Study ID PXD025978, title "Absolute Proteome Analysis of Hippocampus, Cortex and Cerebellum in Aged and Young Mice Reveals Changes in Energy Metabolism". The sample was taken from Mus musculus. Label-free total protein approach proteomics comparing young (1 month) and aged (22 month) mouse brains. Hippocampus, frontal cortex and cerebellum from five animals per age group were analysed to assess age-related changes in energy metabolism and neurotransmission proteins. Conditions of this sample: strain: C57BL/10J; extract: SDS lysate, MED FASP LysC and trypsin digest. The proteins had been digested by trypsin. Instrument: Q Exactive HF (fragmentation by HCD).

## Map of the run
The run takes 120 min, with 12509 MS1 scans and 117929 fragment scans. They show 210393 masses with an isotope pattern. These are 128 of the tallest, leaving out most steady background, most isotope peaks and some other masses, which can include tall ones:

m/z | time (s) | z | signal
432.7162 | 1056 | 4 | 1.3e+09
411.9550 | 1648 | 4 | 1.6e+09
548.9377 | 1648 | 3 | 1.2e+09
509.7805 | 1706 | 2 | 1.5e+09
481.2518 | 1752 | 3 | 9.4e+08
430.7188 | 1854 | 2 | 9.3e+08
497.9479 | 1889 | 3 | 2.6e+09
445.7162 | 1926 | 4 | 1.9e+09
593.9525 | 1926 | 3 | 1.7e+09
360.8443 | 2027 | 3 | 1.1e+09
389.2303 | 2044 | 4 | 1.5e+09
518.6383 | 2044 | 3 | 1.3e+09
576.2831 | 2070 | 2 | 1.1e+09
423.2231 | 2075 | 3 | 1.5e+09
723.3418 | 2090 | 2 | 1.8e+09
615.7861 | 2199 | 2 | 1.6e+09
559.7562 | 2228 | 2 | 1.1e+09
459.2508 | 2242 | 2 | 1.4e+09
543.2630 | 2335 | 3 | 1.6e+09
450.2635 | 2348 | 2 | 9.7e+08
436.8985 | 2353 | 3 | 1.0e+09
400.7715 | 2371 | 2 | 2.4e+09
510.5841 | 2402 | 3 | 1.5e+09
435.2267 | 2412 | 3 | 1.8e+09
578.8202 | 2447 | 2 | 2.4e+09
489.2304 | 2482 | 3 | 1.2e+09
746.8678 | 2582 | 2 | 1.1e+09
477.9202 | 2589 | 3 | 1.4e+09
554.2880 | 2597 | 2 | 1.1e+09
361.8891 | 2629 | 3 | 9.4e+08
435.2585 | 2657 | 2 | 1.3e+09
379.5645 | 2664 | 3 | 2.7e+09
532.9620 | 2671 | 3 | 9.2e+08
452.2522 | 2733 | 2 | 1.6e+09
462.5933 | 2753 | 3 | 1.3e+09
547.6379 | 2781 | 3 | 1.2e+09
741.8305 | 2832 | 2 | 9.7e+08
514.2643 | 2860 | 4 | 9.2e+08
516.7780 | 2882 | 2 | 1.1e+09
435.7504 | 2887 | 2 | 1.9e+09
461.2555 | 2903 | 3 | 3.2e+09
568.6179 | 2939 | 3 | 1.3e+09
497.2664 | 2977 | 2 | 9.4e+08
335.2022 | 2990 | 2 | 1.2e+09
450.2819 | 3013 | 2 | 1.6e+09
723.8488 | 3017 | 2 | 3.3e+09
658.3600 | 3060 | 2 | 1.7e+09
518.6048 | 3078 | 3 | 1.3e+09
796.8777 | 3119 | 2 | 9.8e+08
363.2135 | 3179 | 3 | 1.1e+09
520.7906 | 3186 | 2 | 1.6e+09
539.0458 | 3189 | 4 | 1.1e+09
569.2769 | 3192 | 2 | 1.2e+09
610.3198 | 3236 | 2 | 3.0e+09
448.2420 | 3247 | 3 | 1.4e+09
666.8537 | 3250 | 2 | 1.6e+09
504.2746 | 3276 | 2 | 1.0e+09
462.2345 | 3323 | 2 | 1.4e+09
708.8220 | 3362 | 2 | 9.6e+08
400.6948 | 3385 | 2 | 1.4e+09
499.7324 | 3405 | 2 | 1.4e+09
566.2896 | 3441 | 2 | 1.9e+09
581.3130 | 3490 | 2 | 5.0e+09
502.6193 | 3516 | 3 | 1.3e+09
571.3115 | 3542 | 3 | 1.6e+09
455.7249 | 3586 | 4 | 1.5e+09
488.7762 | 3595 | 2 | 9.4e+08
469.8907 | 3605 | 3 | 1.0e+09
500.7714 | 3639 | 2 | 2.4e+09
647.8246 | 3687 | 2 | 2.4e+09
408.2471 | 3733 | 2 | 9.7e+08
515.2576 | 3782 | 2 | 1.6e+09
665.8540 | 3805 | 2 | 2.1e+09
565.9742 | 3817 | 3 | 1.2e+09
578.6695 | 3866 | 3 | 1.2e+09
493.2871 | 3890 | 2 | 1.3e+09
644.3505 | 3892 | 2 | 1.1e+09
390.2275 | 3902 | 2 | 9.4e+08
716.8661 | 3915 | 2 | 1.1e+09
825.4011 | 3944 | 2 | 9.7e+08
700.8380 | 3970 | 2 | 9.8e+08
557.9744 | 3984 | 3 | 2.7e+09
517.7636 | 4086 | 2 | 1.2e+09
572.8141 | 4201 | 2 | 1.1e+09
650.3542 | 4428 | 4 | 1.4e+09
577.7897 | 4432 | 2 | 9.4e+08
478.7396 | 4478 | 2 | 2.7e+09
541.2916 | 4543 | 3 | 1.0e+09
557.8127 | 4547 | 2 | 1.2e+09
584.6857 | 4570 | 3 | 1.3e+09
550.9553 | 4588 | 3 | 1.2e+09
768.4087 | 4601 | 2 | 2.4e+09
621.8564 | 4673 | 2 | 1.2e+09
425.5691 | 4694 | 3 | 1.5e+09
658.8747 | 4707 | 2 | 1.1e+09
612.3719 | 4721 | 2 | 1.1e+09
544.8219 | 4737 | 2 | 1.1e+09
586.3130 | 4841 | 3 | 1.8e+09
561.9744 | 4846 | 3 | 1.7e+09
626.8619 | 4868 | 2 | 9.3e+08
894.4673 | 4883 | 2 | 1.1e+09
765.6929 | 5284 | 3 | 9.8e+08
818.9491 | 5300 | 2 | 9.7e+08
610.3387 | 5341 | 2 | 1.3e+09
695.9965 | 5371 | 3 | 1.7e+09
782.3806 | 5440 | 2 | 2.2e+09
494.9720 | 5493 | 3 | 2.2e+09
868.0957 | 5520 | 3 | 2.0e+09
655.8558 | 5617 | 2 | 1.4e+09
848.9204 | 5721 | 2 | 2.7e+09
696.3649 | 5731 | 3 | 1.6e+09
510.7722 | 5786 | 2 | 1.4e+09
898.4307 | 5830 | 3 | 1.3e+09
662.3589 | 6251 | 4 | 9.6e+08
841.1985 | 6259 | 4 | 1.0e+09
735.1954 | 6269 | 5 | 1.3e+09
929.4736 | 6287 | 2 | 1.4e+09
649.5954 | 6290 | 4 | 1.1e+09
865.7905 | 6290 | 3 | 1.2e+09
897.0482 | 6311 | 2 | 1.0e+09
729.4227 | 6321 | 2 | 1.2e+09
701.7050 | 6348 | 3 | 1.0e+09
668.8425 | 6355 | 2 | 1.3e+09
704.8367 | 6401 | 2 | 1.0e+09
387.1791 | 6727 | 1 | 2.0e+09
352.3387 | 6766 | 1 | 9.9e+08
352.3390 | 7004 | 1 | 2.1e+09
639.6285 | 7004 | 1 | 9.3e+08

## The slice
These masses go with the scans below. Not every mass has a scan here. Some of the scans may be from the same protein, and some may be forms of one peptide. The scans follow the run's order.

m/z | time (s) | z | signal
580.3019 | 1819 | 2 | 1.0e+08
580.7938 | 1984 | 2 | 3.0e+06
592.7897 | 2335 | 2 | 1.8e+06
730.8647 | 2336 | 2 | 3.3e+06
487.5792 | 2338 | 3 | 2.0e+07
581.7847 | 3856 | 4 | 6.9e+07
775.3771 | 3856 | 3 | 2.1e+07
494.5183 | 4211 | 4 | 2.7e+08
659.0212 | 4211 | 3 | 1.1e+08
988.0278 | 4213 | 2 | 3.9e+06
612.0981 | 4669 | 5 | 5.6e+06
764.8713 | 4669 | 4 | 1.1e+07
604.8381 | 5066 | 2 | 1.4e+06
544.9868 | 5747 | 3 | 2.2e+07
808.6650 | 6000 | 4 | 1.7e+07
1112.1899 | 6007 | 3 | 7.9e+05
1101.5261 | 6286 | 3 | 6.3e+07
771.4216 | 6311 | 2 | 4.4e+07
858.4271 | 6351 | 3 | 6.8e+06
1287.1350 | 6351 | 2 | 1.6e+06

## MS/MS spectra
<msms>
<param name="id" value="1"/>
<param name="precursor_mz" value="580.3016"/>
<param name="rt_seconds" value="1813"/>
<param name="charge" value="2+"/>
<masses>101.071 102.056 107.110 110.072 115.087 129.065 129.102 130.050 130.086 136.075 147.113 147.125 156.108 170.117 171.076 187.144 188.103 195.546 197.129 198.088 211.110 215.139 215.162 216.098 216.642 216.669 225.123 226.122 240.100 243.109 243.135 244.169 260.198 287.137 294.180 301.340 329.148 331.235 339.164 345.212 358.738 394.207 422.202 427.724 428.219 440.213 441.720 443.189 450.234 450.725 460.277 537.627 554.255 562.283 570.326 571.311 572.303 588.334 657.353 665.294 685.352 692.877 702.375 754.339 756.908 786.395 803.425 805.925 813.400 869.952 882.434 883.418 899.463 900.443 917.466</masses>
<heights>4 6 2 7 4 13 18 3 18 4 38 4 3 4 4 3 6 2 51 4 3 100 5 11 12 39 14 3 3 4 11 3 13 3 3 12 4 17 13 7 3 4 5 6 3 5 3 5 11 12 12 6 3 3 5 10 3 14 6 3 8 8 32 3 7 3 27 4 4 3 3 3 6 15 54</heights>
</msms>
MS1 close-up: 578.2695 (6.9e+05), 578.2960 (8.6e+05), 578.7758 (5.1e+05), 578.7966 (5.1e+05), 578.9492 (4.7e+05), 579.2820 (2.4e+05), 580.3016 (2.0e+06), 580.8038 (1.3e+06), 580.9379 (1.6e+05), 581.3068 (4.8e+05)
Peak annotations: 147.113: y1 +K | 260.198: y2 +L | 331.235: y3 +A | 460.277: y4 +E | 588.334: y5 +Q | 702.375: y6 +N | 803.425: y7 +T | 917.466: y8 +N | 243.135: b2 +EI | 129.102: y1-H2O | 130.086: y1-NH3 | 570.326: y5-H2O | 571.311: y5-NH3 | 685.352: y6-NH3 | 786.395: y7-NH3 | 899.463: y8-H2O | 900.443: y8-NH3 | 450.234: y8-H2O++ | 450.725: y8-NH3++ | 225.123: b2-H2O | 339.164: b3-H2O | 440.213: b4-H2O | 554.255: b5-H2O | 102.056: a1 | 215.139: a2 | 188.103: NT-CO internal | 198.088: NT-H2O internal | 216.098: NT internal | 243.109: NQ internal | 329.148: QEA internal | 443.189: NQEA internal | 101.071: immonium Q
Ranking:
1. EINTNQEALK (99%)
Protein: V-type proton ATPase 116 kDa subunit a 1 (Atp6v0a1, Q9Z1G4)

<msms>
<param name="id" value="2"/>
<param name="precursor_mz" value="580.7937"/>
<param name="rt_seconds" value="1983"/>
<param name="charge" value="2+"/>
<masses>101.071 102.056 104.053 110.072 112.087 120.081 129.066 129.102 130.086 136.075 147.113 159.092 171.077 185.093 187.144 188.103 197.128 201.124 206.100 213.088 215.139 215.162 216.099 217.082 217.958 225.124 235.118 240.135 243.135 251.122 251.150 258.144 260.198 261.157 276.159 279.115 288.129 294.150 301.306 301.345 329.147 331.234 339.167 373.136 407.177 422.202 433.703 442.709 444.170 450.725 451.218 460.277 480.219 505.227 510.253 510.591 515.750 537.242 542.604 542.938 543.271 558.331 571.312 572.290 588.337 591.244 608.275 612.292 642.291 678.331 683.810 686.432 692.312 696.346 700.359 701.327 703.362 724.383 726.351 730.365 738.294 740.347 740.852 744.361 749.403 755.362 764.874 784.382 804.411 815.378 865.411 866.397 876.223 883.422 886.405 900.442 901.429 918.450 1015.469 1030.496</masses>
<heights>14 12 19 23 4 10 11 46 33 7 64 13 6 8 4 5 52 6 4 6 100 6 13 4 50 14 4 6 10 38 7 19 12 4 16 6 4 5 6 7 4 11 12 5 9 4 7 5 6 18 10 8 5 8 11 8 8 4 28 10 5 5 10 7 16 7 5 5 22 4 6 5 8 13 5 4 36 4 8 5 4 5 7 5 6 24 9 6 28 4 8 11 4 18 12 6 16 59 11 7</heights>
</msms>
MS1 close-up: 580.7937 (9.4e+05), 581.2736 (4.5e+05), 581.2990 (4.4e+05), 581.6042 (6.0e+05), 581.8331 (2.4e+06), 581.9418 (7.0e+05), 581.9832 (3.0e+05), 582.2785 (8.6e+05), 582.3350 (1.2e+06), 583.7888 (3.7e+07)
Relative to scan 1, this peptide measures about 0.98 Da heavier. Shared peaks include scan 1's b2, y1, y2, y3, y4 and y5. Shifted by that mass: scan 1's y6 to 703.362, y7 to 804.411, y8 to 918.450.
Peak annotations: 147.113: y1 +K | 260.198: y2 +L | 331.234: y3 +A | 460.277: y4 +E | 588.337: y5 +Q | 703.362: y6 +N[Deamidated] | 804.411: y7 +T | 918.450: y8 +N | 243.135: b2 +EI | 129.102: y1-H2O | 130.086: y1-NH3 | 571.312: y5-NH3 | 900.442: y8-H2O | 901.429: y8-NH3 | 450.725: y8-H2O++ | 451.218: y8-NH3++ | 225.124: b2-H2O | 339.167: b3-H2O | 102.056: a1 | 215.139: a2 | 329.147: QEA internal | 373.136: N[Deamidated]QE internal | 444.170: N[Deamidated]QEA internal | 101.071: immonium Q
Ranking:
1. EINTN[Deamidated]QEALK (99%)
Protein: V-type proton ATPase 116 kDa subunit a 1 (Atp6v0a1, Q9Z1G4)

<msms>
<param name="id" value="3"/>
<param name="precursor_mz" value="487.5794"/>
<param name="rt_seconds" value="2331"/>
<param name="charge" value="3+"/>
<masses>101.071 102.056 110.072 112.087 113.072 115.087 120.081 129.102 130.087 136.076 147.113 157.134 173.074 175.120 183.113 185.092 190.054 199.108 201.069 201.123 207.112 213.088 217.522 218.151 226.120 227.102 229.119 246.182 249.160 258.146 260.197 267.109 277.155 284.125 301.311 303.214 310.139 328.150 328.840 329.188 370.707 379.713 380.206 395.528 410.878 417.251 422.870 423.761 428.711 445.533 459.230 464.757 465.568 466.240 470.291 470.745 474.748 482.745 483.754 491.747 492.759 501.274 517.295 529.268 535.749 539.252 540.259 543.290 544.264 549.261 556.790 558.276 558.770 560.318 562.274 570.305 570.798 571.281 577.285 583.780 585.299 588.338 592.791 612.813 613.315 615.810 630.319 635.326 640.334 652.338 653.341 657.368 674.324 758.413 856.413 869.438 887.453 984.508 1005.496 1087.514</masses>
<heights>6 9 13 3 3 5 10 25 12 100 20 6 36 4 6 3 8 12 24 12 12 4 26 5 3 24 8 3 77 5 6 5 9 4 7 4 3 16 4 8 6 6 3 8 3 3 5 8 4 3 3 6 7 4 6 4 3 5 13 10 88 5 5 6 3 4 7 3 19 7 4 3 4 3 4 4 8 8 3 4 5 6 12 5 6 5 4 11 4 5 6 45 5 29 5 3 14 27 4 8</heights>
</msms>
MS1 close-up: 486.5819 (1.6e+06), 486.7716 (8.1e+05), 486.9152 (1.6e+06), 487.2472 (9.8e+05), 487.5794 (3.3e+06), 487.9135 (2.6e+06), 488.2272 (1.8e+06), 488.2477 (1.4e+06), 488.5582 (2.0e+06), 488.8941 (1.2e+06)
Peak annotations: 147.113: y1 +K | 303.214: y2 +R | 560.318: y4 +QE | 657.368: y5 +P | 329.188: y5++ | 758.413: y6 +T | 379.713: y6++ | 887.453: y7 +E | 984.508: y8 +P | 492.759: y8++ | 1087.514: y9 +C | 544.264: y9++ | 592.791: y10++ +P | 395.528: y10+++ | 674.324: y11++ +Y | 277.155: b2 +LY | 129.102: y1-H2O | 130.087: y1-NH3 | 543.290: y4-NH3 | 640.334: y5-NH3 | 370.707: y6-H2O++ | 869.438: y7-H2O | 483.754: y8-H2O++ | 535.749: y9-NH3++ | 583.780: y10-H2O++ | 249.160: a2 | 173.074: PC-CO internal | 199.108: TP internal | 201.069: PC internal | 226.120: PQ internal | 227.102: PE internal | 310.139: PET-H2O internal | 328.150: PET internal | 101.071: immonium Q | 102.056: immonium E | 112.087: immonium R-NH3 | 136.076: immonium Y
Ranking:
1. LYPCPETPQERK (99%)
Protein: V-type proton ATPase 116 kDa subunit a 1 (Atp6v0a1, Q9Z1G4)

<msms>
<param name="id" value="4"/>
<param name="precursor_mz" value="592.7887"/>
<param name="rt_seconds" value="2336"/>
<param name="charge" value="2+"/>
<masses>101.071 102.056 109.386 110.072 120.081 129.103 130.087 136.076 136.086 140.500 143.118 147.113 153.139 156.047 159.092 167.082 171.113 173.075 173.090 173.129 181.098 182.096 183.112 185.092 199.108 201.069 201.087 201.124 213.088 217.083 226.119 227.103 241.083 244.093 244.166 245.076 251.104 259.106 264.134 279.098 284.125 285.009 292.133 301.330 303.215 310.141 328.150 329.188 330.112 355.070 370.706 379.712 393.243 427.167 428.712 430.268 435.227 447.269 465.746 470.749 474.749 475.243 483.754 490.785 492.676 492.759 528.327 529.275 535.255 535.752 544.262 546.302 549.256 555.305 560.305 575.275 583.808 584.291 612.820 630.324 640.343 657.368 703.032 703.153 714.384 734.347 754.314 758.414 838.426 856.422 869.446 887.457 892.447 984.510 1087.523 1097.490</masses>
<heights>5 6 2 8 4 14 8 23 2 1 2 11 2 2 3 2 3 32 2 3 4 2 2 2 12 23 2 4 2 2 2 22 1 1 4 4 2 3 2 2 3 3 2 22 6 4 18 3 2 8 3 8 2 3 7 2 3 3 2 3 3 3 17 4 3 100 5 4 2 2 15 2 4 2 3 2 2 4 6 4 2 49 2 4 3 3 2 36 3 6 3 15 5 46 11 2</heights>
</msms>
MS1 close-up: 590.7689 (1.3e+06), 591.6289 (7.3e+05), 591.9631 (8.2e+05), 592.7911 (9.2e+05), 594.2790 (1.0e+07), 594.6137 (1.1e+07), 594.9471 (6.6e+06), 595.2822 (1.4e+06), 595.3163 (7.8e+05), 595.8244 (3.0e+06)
Compared with scan 3, this peptide measures about 276.15 Da lighter. Shared peaks include scan 3's y5++, y6, y6++, y7, y8, y8++, y9 and y9++.
Peak annotations: 147.113: y1 +K | 303.215: y2 +R | 657.368: y5 +PQE | 329.188: y5++ | 758.414: y6 +T | 379.712: y6++ | 887.457: y7 +E | 984.510: y8 +P | 492.759: y8++ | 1087.523: y9 +C | 544.262: y9++ | 201.069: b2 +PC | 427.167: b4 +PE | 129.103: y1-H2O | 130.087: y1-NH3 | 640.343: y5-NH3 | 370.706: y6-H2O++ | 869.446: y7-H2O | 435.227: y7-H2O++ | 483.754: y8-H2O++ | 535.255: y9-H2O++ | 535.752: y9-NH3++ | 173.075: a2 | 171.113: TP-CO internal | 181.098: TP-H2O internal | 199.108: TP internal | 226.119: PQ internal | 227.103: PE internal | 310.141: PET-H2O internal | 328.150: PET internal | 330.112: CPE internal | 101.071: immonium Q | 102.056: immonium E
Ranking:
1. PCPETPQERK (99%)
Protein: V-type proton ATPase 116 kDa subunit a 1 (Atp6v0a1, Q9Z1G4)

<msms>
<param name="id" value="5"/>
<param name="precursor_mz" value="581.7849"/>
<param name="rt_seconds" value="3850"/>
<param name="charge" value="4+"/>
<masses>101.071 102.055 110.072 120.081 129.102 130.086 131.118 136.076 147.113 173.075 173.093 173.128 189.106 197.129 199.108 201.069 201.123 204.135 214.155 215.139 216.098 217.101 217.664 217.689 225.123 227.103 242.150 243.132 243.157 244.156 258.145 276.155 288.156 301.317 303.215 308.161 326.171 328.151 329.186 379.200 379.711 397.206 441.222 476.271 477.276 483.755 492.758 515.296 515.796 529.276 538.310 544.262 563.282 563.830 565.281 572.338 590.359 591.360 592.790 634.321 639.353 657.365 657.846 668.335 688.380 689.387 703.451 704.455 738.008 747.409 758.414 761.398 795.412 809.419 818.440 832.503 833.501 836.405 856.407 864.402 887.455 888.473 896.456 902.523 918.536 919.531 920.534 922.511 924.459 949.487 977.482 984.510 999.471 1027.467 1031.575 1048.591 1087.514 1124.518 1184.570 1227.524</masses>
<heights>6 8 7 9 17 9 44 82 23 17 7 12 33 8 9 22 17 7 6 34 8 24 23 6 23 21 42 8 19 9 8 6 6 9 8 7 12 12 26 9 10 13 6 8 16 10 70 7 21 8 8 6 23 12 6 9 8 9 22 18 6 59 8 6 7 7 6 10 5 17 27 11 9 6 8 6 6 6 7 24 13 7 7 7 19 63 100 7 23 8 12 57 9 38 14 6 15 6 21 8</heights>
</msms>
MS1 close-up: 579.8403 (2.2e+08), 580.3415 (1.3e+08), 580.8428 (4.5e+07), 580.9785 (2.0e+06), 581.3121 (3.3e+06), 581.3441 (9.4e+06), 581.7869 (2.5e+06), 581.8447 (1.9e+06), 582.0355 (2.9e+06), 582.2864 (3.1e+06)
Against scan 3, the neutral mass is about 863.39 Da heavier. Recurring here: scan 3's y6, y6++, y7, y8, y8++, y9, y9++ and y10++.
Peak annotations: 147.113: y1 +K | 303.215: y2 +R | 657.365: y5 +PQE | 329.186: y5++ | 758.414: y6 +T | 379.711: y6++ | 887.455: y7 +E | 984.510: y8 +P | 492.758: y8++ | 1087.514: y9 +C | 544.262: y9++ | 1184.570: y10 +P | 592.790: y10++ | 217.101: b2 +IC | 864.402: b8 | 977.482: b9 +L | 129.102: y1-H2O | 130.086: y1-NH3 | 639.353: y5-H2O | 483.755: y8-H2O++ | 189.106: a2 | 836.405: a8 | 949.487: a9 | 328.151: PET internal | 101.071: immonium Q | 102.055: immonium E | 120.081: immonium F | 136.076: immonium Y
Ranking:
1. ICEGFRASLYPCPETPQERK (99%)
Protein: V-type proton ATPase 116 kDa subunit a 1 (Atp6v0a1, Q9Z1G4)

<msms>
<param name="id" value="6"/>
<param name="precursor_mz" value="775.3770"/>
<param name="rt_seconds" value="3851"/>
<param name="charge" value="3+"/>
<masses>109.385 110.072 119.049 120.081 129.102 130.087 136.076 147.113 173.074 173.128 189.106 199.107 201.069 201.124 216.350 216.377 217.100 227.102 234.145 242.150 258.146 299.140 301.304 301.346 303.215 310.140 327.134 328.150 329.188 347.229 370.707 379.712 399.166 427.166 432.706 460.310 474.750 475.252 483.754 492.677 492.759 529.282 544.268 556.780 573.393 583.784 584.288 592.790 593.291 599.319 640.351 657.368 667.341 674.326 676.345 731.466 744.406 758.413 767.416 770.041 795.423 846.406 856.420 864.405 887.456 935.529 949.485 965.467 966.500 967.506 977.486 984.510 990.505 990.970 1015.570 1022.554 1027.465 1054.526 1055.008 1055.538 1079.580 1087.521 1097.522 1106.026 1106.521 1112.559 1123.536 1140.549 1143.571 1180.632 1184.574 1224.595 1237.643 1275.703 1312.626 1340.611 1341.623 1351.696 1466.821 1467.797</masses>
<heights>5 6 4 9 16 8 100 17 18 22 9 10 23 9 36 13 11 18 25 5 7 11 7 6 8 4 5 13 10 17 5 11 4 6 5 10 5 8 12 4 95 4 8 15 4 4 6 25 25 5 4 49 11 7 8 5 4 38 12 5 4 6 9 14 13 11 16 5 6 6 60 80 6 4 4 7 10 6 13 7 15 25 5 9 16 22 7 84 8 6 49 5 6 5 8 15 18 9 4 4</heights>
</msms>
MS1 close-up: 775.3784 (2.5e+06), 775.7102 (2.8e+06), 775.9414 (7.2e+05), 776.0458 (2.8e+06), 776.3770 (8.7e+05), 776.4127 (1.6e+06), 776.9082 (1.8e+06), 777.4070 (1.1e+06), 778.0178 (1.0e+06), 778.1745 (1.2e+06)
The same neutral mass as scan 5, in a different charge state and at about the same time. The peaks in common include that scan's y6++, y7, y8, y8++, y9, y9++, y10 and y10++.
Peak annotations: 147.113: y1 +K | 303.215: y2 +R | 657.368: y5 +PQE | 329.188: y5++ | 758.413: y6 +T | 379.712: y6++ | 887.456: y7 +E | 984.510: y8 +P | 492.759: y8++ | 1087.521: y9 +C | 544.268: y9++ | 1184.574: y10 +P | 592.790: y10++ | 674.326: y11++ +Y | 1054.526: y18++ | 1106.026: y19++ +C | 217.100: b2 +IC | 864.405: b8 | 432.706: b8++ | 977.486: b9 +L | 1140.549: b10 +Y | 1340.611: b12 +PC | 129.102: y1-H2O | 130.087: y1-NH3 | 370.707: y6-H2O++ | 966.500: y8-H2O | 483.754: y8-H2O++ | 583.784: y10-H2O++ | 189.106: a2 | 1112.559: a10 | 1312.626: a12 | 173.074: PC-CO internal | 173.128: SL-CO internal | 199.107: TP internal | 201.069: PC internal | 201.124: SL internal | 227.102: PE internal | 310.140: PET-H2O internal | 328.150: PET internal | 427.166: PCPE internal | 120.081: immonium F | 136.076: immonium Y | 584.288: y10-H2O++ iso1 | 593.291: y10++ iso1 | 967.506: y8-H2O iso1 | 1106.521: y19++ iso1 | 1341.623: b12 iso1
Ranking:
1. ICEGFRASLYPCPETPQERK (99%)
Protein: V-type proton ATPase 116 kDa subunit a 1 (Atp6v0a1, Q9Z1G4)

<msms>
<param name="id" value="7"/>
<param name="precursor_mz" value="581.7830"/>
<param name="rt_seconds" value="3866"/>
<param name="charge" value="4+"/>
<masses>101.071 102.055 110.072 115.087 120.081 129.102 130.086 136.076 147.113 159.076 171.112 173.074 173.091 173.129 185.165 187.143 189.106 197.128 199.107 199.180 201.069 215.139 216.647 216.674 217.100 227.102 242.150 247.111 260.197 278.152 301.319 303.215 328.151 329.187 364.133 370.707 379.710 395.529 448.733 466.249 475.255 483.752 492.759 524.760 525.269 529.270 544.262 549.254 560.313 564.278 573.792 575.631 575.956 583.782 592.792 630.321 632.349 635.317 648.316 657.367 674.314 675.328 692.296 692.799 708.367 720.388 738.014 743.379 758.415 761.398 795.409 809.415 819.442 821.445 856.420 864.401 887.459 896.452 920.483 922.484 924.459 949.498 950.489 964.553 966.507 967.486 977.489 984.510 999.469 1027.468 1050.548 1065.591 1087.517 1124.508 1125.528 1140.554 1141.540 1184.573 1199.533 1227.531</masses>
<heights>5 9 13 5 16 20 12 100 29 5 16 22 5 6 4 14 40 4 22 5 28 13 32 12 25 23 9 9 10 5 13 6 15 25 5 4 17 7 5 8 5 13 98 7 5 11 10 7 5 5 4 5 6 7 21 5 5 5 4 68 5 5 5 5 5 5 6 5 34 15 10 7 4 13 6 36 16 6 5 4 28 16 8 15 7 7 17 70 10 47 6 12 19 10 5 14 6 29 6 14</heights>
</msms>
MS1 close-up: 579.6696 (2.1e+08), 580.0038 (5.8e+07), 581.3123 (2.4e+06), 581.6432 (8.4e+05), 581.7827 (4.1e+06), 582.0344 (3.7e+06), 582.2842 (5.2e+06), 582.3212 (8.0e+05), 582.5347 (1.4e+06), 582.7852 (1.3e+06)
Same neutral mass as scan 6, at another charge and at about the same time. The peaks in common include scan 6's y7, y8, y8++, y9, y9++, y10, y10++ and y11++.
Peak annotations: 147.113: y1 +K | 303.215: y2 +R | 560.313: y4 +QE | 657.367: y5 +P | 329.187: y5++ | 758.415: y6 +T | 379.710: y6++ | 887.459: y7 +E | 984.510: y8 +P | 492.759: y8++ | 1087.517: y9 +C | 544.262: y9++ | 1184.573: y10 +P | 592.792: y10++ | 395.529: y10+++ | 674.314: y11++ +Y | 217.100: b2 +IC | 864.401: b8 | 977.489: b9 +L | 1140.554: b10 +Y | 129.102: y1-H2O | 130.086: y1-NH3 | 370.707: y6-H2O++ | 966.507: y8-H2O | 967.486: y8-NH3 | 483.752: y8-H2O++ | 583.782: y10-H2O++ | 189.106: a2 | 159.076: AS internal | 171.112: TP-CO internal | 173.074: PC-CO internal | 199.107: TP internal | 201.069: PC internal | 227.102: PE internal | 328.151: PET internal | 364.133: YPC internal | 101.071: immonium Q | 102.055: immonium E | 120.081: immonium F | 136.076: immonium Y
Ranking:
1. ICEGFRASLYPCPETPQERK (99%)
Protein: V-type proton ATPase 116 kDa subunit a 1 (Atp6v0a1, Q9Z1G4)

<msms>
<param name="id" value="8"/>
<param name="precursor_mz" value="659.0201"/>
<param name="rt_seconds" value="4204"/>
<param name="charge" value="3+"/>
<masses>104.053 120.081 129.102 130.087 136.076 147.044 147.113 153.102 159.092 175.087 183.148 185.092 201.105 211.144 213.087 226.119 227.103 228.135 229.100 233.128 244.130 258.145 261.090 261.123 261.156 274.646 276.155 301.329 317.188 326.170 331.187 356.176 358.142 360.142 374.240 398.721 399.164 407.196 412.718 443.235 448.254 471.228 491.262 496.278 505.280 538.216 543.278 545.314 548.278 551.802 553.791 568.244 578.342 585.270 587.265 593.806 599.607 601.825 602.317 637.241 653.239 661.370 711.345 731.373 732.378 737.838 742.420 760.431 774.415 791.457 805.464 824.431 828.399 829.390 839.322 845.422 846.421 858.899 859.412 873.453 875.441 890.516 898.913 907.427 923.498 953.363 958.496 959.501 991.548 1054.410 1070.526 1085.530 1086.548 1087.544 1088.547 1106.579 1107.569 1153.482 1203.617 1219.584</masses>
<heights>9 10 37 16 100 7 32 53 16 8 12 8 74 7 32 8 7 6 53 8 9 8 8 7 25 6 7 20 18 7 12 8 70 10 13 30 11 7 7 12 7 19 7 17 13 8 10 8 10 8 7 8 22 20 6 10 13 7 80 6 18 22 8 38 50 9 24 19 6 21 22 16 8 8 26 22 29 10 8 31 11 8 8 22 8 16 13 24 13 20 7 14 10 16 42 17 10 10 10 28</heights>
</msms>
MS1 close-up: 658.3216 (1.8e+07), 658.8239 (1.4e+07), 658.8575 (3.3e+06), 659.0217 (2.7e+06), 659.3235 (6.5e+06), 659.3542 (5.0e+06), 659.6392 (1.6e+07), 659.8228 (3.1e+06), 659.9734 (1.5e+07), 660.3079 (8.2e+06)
Peak annotations: 147.113: y1 +K | 578.342: y4 +FQR | 791.457: y6 +NV | 890.516: y7 +V | 551.802: y9++ +PD | 228.135: b2 +VQ | 873.453: b7 | 1085.530: b9 +PD | 543.278: b9++ | 129.102: y1-H2O | 130.087: y1-NH3 | 774.415: y6-NH3 | 828.399: b14-NH3++ | 120.081: immonium F
Ranking:
1. VQFRDLNPDVNVFQRK (90%)
Protein: V-type proton ATPase 116 kDa subunit a 1 (Atp6v0a1, Q9Z1G4)

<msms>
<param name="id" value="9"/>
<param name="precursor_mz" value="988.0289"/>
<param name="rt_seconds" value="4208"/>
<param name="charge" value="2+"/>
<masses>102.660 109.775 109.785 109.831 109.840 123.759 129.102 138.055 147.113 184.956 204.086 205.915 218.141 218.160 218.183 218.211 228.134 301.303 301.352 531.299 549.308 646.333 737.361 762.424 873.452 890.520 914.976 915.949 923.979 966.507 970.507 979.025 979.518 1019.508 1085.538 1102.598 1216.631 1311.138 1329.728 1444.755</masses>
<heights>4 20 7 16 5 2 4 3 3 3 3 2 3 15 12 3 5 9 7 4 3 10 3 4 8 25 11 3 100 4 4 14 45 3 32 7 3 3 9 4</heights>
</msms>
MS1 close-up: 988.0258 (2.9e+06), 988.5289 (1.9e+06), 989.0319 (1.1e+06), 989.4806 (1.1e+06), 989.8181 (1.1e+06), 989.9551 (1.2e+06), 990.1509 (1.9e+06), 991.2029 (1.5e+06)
The same neutral mass as scan 8, in a different charge state and at about the same time. Recurring here: that scan's b2, b7, b9, y1 and y7.
Peak annotations: 147.113: y1 +K | 890.520: y7 | 1102.598: y9 +PD | 1216.631: y10 +N | 1329.728: y11 +L | 1444.755: y12 +D | 228.134: b2 +VQ | 531.299: b4 +FR | 646.333: b5 +D | 873.452: b7 +LN | 970.507: b8 +P | 1085.538: b9 +D | 914.976: b15++ | 129.102: y1-H2O | 979.025: parent-H2O++ | 979.518: parent-NH3++
Ranking:
1. VQFRDLNPDVNVFQRK (99%)
Protein: V-type proton ATPase 116 kDa subunit a 1 (Atp6v0a1, Q9Z1G4)

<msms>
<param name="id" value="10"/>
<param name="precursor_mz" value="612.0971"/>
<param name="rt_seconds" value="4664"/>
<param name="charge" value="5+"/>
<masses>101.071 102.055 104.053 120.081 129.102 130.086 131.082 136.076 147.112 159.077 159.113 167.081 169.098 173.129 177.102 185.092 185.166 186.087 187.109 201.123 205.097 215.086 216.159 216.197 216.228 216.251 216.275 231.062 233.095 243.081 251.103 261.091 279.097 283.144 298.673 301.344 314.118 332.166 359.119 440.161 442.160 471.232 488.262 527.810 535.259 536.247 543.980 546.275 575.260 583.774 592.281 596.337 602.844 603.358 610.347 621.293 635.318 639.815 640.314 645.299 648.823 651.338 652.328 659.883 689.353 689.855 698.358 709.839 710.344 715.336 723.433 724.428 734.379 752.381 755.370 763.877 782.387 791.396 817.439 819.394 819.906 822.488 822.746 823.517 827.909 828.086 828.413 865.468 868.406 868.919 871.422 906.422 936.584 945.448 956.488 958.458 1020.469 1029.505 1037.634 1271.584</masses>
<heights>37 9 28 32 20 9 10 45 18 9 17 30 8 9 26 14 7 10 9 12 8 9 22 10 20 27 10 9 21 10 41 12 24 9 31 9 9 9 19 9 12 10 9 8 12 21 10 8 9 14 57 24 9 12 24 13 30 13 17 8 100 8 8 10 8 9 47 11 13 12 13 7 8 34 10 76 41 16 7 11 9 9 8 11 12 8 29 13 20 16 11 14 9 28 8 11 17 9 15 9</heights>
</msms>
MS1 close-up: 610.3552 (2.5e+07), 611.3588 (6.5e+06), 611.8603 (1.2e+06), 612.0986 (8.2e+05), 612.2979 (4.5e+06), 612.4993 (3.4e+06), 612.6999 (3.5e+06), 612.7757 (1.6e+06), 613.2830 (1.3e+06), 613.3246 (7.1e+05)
Peak annotations: 596.337: y4 | 298.673: y4++ | 471.232: y7++ +TED | 535.259: y8++ +Q | 592.281: y9++ +N | 648.823: y10++ +L | 698.358: y11++ +V | 763.877: y12++ +M | 827.909: y13++ +Q | 828.086: y20+++ | 261.091: b2 +EM | 575.260: b6 | 645.299: b12++ | 583.774: y9-NH3++ | 639.815: y10-H2O++ | 640.314: y10-NH3++ | 689.353: y11-H2O++ | 689.855: y11-NH3++ | 755.370: y12-NH3++ | 819.394: y13-NH3++ | 243.081: b2-H2O | 314.118: b3-H2O | 1271.584: b12-H2O | 102.055: a1 | 233.095: a2 | 101.071: immonium Q | 104.053: immonium M
Ranking:
1. EMASGVNTRIDDLQMVLNQTEDHRQR (90%)
Protein: V-type proton ATPase 116 kDa subunit a 1 (Atp6v0a1, Q9Z1G4)
Probably mixed in: GFNDGLEELCK, 2+, precursor 612.78. Ions: 147.112: y1 | 205.097: b2 | 621.293: y5 | 734.379: y6 | 791.396: y7 | 906.422: y8 | 1020.469: y9

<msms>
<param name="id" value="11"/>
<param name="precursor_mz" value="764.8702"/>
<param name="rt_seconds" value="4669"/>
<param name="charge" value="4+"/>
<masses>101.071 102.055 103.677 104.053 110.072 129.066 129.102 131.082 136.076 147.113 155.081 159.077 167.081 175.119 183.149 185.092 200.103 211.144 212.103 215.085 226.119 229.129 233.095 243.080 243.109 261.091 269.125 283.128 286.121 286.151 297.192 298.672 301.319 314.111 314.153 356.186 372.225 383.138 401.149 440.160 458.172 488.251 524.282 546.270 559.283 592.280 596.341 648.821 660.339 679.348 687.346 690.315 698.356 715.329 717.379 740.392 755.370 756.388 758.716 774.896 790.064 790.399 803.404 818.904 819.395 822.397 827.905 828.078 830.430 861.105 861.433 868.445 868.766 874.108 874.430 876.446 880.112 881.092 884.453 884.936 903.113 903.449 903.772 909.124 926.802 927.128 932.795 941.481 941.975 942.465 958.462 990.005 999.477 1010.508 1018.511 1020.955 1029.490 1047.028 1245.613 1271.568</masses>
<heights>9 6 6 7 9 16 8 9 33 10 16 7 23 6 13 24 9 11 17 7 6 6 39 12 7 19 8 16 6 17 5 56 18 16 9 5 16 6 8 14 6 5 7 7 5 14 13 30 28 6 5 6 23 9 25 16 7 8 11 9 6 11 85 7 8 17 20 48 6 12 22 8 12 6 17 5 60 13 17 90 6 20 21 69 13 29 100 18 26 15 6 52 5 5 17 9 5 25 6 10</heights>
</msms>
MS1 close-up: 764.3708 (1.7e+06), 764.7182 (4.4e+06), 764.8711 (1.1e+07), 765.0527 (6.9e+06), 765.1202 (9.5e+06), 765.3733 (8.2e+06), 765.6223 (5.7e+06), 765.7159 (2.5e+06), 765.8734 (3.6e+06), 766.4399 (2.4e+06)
The same neutral mass as scan 10, in a different charge state and at about the same time. Recurring here: scan 10's b2, y4, y4++, y9++, y10++, y11++, y13++ and y20+++.
Peak annotations: 175.119: y1 +R | 596.341: y4 +HRQ | 298.672: y4++ | 356.186: y5++ +D | 592.280: y9++ | 648.821: y10++ +L | 698.356: y11++ +V | 827.905: y13++ +QM | 884.453: y14++ +L | 941.975: y15++ +D | 999.477: y16++ +D | 756.388: y18+++ +RI | 790.064: y19+++ +T | 828.078: y20+++ +N | 861.105: y21+++ +V | 880.112: y22+++ +G | 909.124: y23+++ +S | 932.795: y24+++ +A | 261.091: b2 +EM | 286.151: y2-NH3 | 822.397: y6-H2O | 755.370: y12-NH3++ | 818.904: y13-H2O++ | 819.395: y13-NH3++ | 1047.028: y17-H2O++ | 243.080: b2-H2O | 314.111: b3-H2O | 401.149: b4-H2O | 458.172: b5-H2O | 1271.568: b12-H2O | 102.055: a1 | 233.095: a2 | 131.082: AS-CO internal | 159.077: AS internal | 243.109: NQ internal | 101.071: immonium Q | 104.053: immonium M | 110.072: immonium H | 790.399: y19+++ iso1 | 861.433: y21+++ iso1
Ranking:
1. EMASGVNTRIDDLQMVLNQTEDHRQR (99%)
Protein: V-type proton ATPase 116 kDa subunit a 1 (Atp6v0a1, Q9Z1G4)
Probably mixed in: AGAGGPLYGDGYGFRLPPSSPQK, 3+, precursor 764.72. Ions: 129.066: b2 | 147.113: y1 | 200.103: b3 | 372.225: y3 | 524.282: b7 | 687.346: b8 | 740.392: y7

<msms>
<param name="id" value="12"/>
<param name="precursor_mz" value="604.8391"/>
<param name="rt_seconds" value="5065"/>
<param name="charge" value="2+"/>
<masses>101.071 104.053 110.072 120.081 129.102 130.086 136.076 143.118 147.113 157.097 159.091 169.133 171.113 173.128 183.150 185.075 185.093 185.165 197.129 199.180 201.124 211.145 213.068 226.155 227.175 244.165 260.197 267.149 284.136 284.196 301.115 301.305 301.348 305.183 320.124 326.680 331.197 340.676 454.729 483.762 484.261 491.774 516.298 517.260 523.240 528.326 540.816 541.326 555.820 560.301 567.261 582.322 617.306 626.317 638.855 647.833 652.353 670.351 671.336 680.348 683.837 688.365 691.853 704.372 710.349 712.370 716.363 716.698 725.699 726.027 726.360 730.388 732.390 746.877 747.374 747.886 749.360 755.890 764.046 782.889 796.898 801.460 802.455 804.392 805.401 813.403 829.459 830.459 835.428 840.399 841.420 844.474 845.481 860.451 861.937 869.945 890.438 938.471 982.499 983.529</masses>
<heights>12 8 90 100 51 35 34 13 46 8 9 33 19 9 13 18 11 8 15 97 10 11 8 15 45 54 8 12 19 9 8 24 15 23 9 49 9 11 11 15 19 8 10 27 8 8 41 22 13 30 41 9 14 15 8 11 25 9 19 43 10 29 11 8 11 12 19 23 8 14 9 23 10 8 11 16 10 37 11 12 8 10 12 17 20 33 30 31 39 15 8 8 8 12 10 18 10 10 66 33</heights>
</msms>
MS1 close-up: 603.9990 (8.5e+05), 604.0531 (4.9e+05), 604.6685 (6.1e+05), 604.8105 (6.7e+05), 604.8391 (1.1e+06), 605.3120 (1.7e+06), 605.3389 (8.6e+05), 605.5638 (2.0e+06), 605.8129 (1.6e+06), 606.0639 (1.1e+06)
Peak annotations: 147.113: y1 +K | 260.197: y2 +L | 560.301: y5 +GDQ | 688.365: y6 +Q | 835.428: y7 +F | 982.499: y8 +F | 227.175: b2 +II | 129.102: y1-H2O | 130.086: y1-NH3 | 670.351: y6-H2O | 671.336: y6-NH3 | 804.392: b7-NH3 | 199.180: a2 | 301.115: QGD internal | 101.071: immonium Q | 120.081: immonium F
Ranking:
1. IIFFQGDQLK (99%)
Protein: V-type proton ATPase 116 kDa subunit a 1 (Atp6v0a1, Q9Z1G4)

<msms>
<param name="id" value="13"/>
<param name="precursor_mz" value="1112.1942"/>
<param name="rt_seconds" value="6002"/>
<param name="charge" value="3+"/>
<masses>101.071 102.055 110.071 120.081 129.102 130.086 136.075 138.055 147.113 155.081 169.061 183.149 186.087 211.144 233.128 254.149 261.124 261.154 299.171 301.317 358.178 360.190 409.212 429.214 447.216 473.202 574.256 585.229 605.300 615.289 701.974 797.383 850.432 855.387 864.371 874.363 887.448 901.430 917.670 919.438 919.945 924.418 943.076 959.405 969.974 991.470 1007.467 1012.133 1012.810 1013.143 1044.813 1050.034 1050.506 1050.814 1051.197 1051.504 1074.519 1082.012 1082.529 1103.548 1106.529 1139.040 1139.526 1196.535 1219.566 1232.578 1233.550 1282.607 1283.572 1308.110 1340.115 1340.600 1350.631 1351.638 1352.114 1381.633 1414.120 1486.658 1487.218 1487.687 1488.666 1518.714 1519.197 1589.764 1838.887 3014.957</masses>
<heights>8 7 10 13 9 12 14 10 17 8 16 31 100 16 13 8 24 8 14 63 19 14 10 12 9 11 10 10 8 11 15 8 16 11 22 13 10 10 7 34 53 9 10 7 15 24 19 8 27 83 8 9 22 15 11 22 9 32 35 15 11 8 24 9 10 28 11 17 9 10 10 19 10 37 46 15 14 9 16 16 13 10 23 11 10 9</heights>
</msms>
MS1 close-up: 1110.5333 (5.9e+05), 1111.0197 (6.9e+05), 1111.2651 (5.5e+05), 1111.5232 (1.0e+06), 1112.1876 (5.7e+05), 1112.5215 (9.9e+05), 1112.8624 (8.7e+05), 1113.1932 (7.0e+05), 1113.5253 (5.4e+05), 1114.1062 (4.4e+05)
Peak annotations: 147.113: y1 +K | 850.432: y7 | 1340.600: y11 | 797.383: y13++ +PR | 919.438: y15++ +PF | 1082.012: y18++ +PEV | 1139.040: y19++ +N | 1282.607: y22++ +TGE | 1340.115: y23++ +D | 1518.714: y26++ +PIM[Oxidation] | 1012.810: y26+++ | 186.087: b2 +AN | 299.171: b3 +I | 1838.887: b17 | 129.102: y1-H2O | 130.086: y1-NH3 | 887.448: y15-CH4SO++ | 1308.110: y23-CH4SO++ | 169.061: b2-NH3 | 855.387: b8-NH3 | 1106.529: parent-NH3+++ | 358.178: PIM[Oxidation] internal | 574.256: PIM[Oxidation]DT internal | 102.055: immonium E | 120.081: immonium F | 919.945: y15++ iso1 | 1013.143: y26+++ iso1
Ranking:
1. ANIPIM[Oxidation]DTGENPEVPFPRDM[Oxidation]IDLEANFEK (90%)
Protein: V-type proton ATPase 116 kDa subunit a 1 (Atp6v0a1, Q9Z1G4)

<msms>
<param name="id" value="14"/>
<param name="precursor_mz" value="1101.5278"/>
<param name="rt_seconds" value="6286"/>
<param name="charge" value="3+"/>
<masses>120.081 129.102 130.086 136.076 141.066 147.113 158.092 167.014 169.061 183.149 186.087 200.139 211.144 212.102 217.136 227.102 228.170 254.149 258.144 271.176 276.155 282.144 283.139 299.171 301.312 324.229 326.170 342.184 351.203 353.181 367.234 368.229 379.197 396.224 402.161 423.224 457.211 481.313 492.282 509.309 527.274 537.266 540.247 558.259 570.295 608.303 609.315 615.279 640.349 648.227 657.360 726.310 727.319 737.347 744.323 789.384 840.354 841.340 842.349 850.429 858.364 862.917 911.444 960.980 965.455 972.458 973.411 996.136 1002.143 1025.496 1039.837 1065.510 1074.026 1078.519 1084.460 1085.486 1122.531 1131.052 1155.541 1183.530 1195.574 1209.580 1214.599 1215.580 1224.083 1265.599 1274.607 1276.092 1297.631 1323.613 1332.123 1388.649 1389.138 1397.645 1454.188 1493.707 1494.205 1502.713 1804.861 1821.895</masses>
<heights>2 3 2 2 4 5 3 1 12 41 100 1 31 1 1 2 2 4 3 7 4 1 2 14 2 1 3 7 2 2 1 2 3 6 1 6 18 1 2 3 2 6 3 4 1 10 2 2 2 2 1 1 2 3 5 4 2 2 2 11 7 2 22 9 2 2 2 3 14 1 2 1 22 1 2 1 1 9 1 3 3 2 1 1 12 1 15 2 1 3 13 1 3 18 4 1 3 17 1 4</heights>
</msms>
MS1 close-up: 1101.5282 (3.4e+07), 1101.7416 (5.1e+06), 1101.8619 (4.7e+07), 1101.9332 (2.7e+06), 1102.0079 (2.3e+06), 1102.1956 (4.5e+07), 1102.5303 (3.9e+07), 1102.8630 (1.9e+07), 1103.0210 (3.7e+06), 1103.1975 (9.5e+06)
Relative to scan 13, this peptide measures about 32.00 Da lighter. Recurring here: scan 13's b2, b3, y1 and y7. Shifted by that mass, divided by the ion's charge: that scan's y26++ to 1502.713, y26+++ to 1002.143.
Peak annotations: 147.113: y1 +K | 276.155: y2 +E | 423.224: y3 +F | 537.266: y4 +N | 608.303: y5 +A | 737.347: y6 +E | 850.429: y7 +L | 965.455: y8 +D | 1209.580: y10 +MI | 789.384: y13++ +PRD | 862.917: y14++ +F | 1821.895: y15 +P | 911.444: y15++ | 960.980: y16++ +V | 1025.496: y17++ +E | 1074.026: y18++ +P | 1131.052: y19++ +N | 1195.574: y20++ +E | 1224.083: y21++ +G | 1274.607: y22++ +T | 1332.123: y23++ +D | 1397.645: y24++ +M | 1454.188: y25++ +I | 1502.713: y26++ +P | 1002.143: y26+++ | 1039.837: y27+++ +I | 186.087: b2 +AN | 299.171: b3 +I | 396.224: b4 +P | 509.309: b5 +I | 640.349: b6 +M | 129.102: y1-H2O | 130.086: y1-NH3 | 258.144: y2-H2O | 1065.510: y18-NH3++ | 1122.531: y19-NH3++ | 1265.599: y22-H2O++ | 1323.613: y23-NH3++ | 1493.707: y26-H2O++ | 1494.205: y26-NH3++ | 169.061: b2-NH3 | 282.144: b3-NH3 | 379.197: b4-NH3 | 492.282: b5-NH3 | 1804.861: b17-H2O | 158.092: a2 | 271.176: a3 | 368.229: a4 | 481.313: a5 | 183.149: IP-CO internal | 211.144: IP internal | 212.102: NP internal | 227.102: PE internal | 324.229: IPI internal | 326.170: PEV internal | 342.184: PIM internal | 402.161: TGEN internal | 457.211: PIMD internal | 558.259: PIMDT internal | 570.295: PEVPF internal | 615.279: PIMDTG internal | 120.081: immonium F
Ranking:
1. ANIPIMDTGENPEVPFPRDMIDLEANFEK (99%)
Protein: V-type proton ATPase 116 kDa subunit a 1 (Atp6v0a1, Q9Z1G4)

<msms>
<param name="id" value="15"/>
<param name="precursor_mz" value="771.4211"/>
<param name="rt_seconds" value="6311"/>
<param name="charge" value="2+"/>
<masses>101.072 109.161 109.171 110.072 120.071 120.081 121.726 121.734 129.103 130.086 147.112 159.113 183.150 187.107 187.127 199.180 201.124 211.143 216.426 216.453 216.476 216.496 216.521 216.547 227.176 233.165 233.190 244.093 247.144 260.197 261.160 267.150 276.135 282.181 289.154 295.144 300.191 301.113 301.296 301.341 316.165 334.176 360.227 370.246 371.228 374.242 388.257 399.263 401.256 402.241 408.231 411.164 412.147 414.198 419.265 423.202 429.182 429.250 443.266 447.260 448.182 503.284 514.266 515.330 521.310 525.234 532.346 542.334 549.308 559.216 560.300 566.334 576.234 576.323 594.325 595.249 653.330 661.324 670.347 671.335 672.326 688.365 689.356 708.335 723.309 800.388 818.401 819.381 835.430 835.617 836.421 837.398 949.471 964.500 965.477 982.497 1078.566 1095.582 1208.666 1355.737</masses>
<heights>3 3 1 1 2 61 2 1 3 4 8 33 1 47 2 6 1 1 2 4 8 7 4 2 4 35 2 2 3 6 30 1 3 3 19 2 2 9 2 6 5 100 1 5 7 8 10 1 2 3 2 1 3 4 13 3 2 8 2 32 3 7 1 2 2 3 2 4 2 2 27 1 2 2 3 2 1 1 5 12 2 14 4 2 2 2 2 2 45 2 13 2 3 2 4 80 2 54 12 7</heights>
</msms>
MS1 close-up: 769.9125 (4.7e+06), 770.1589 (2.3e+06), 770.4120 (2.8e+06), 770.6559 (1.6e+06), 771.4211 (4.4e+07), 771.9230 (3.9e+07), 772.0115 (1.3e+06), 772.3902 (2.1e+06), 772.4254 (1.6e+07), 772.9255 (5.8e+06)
Compared with scan 12, this peptide measures about 333.16 Da heavier. Shared peaks include that scan's y1, y2, y5, y6, y7 and y8.
Peak annotations: 147.112: y1 +K | 260.197: y2 +L | 388.257: y3 +Q | 503.284: y4 +D | 560.300: y5 +G | 688.365: y6 +Q | 835.430: y7 +F | 982.497: y8 +F | 1095.582: y9 +I | 1208.666: y10 +I | 1355.737: y11 +F | 187.107: b2 +SV | 334.176: b3 +F | 447.260: b4 +I | 129.103: y1-H2O | 130.086: y1-NH3 | 370.246: y3-H2O | 371.228: y3-NH3 | 670.347: y6-H2O | 671.335: y6-NH3 | 818.401: y7-NH3 | 965.477: y8-NH3 | 316.165: b3-H2O | 429.250: b4-H2O | 542.334: b5-H2O | 159.113: a2 | 419.265: a4 | 199.180: II-CO internal | 227.176: II internal | 233.165: FI-CO internal | 244.093: DQ internal | 247.144: VF internal | 261.160: FI internal | 267.150: FF-CO internal | 276.135: FQ internal | 295.144: FF internal | 301.113: QGD internal | 360.227: VFI internal | 374.242: FII internal | 408.231: IFF internal | 414.198: GDQL internal | 423.202: FFQ internal | 448.182: FQGD internal | 521.310: FIIF internal | 101.072: immonium Q | 120.081: immonium F
Ranking:
1. SVFIIFFQGDQLK (99%)
Protein: V-type proton ATPase 116 kDa subunit a 1 (Atp6v0a1, Q9Z1G4)

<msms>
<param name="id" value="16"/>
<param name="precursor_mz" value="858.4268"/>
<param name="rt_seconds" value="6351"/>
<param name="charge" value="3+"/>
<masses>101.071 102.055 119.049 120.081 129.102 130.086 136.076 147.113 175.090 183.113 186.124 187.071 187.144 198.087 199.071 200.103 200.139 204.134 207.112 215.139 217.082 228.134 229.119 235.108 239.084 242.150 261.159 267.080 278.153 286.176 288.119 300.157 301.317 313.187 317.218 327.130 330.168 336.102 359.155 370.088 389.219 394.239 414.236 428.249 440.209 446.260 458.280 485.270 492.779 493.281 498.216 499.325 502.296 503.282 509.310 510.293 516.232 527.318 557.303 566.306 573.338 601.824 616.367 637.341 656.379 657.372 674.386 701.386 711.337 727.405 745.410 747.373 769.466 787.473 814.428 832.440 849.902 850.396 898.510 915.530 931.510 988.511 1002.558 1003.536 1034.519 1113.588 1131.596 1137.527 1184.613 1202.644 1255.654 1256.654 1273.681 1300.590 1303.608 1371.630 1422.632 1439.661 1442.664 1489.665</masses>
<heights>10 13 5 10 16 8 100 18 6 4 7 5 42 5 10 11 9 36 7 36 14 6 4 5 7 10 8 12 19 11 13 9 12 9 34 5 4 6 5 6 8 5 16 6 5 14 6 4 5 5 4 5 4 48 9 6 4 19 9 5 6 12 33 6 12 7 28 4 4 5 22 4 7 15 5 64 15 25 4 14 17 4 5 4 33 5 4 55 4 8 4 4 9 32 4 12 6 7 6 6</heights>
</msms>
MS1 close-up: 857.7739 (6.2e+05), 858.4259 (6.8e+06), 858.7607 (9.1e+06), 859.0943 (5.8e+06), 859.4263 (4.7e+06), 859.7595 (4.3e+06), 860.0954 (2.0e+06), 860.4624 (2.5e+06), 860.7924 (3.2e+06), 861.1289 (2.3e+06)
Peak annotations: 147.113: y1 +K | 204.134: y2 +G | 317.218: y3 +L | 446.260: y4 +E | 503.282: y5 +G | 616.367: y6 +L | 745.410: y7 +E | 832.440: y8 +S | 931.510: y9 +V | 1034.519: y10 +C | 1137.527: y11 +C | 1300.590: y12 +Y | 1371.630: y13 +A | 1442.664: y14 +A | 215.139: b2 +TL | 286.176: b3 +A | 414.236: b4 +Q | 527.318: b5 +L | 674.386: b6 +F | 787.473: b7 +L | 915.530: b8 +Q | 1002.558: b9 +S | 1131.596: b10 +E | 1202.644: b11 +A | 1273.681: b12 +A | 129.102: y1-H2O | 130.086: y1-NH3 | 186.124: y2-H2O | 428.249: y4-H2O | 485.270: y5-H2O | 727.405: y7-H2O | 814.428: y8-H2O | 509.310: b5-H2O | 510.293: b5-NH3 | 656.379: b6-H2O | 769.466: b7-H2O | 898.510: b8-NH3 | 1113.588: b10-H2O | 1256.654: b12-NH3 | 187.144: a2 | 499.325: a5 | 187.071: GE internal | 199.071: SE-H2O internal | 200.103: AQ internal | 207.112: AY-CO internal | 217.082: SE internal | 235.108: AY internal | 239.084: YC-CO internal | 242.150: QL internal | 261.159: LF internal | 267.080: YC internal | 288.119: SEA internal | 300.157: ELG internal | 313.187: LAQ internal | 330.168: SEL internal | 359.155: SEAA internal | 370.088: YCC internal | 389.219: QLF internal | 101.071: immonium Q | 102.055: immonium E | 120.081: immonium F | 136.076: immonium Y
Ranking:
1. TLAQLFLQSEAAYCCVSELGELGK (99%)
Protein: V-type proton ATPase 116 kDa subunit a 1 (Atp6v0a1, Q9Z1G4)

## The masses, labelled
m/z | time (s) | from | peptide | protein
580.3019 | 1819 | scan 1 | EINTNQEALK | Atp6v0a1
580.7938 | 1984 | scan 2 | EINTN[Deamidated]QEALK | Atp6v0a1
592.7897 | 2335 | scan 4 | PCPETPQERK | Atp6v0a1
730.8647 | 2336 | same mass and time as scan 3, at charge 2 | LYPCPETPQERK | Atp6v0a1
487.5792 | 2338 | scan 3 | LYPCPETPQERK | Atp6v0a1
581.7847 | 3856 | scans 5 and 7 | ICEGFRASLYPCPETPQERK | Atp6v0a1
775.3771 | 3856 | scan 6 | ICEGFRASLYPCPETPQERK | Atp6v0a1
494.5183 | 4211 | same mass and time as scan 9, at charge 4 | VQFRDLNPDVNVFQRK | Atp6v0a1
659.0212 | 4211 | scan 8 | VQFRDLNPDVNVFQRK | Atp6v0a1
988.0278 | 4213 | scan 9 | VQFRDLNPDVNVFQRK | Atp6v0a1
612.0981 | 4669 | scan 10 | EMASGVNTRIDDLQMVLNQTEDHRQR | Atp6v0a1
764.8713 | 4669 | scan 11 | EMASGVNTRIDDLQMVLNQTEDHRQR | Atp6v0a1
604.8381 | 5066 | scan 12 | IIFFQGDQLK | Atp6v0a1
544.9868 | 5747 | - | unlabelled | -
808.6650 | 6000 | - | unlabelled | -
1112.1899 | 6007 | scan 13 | ANIPIM[Oxidation]DTGENPEVPFPRDM[Oxidation]IDLEANFEK | Atp6v0a1
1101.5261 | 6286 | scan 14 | ANIPIMDTGENPEVPFPRDMIDLEANFEK | Atp6v0a1
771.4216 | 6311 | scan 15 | SVFIIFFQGDQLK | Atp6v0a1
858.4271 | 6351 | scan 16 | TLAQLFLQSEAAYCCVSELGELGK | Atp6v0a1
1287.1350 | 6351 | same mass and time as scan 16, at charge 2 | TLAQLFLQSEAAYCCVSELGELGK | Atp6v0a1

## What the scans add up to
- Scans 1, 2, 3, 4, 5, 6, 7, 8, 9, 10, 11, 12, 13, 14, 15 and 16: 10 peptides of V-type proton ATPase 116 kDa subunit a 1 (Atp6v0a1, Q9Z1G4). These scans cover residues 11-50, 75-103, 110-119, 225-237 and 243-288 of its 839 residues.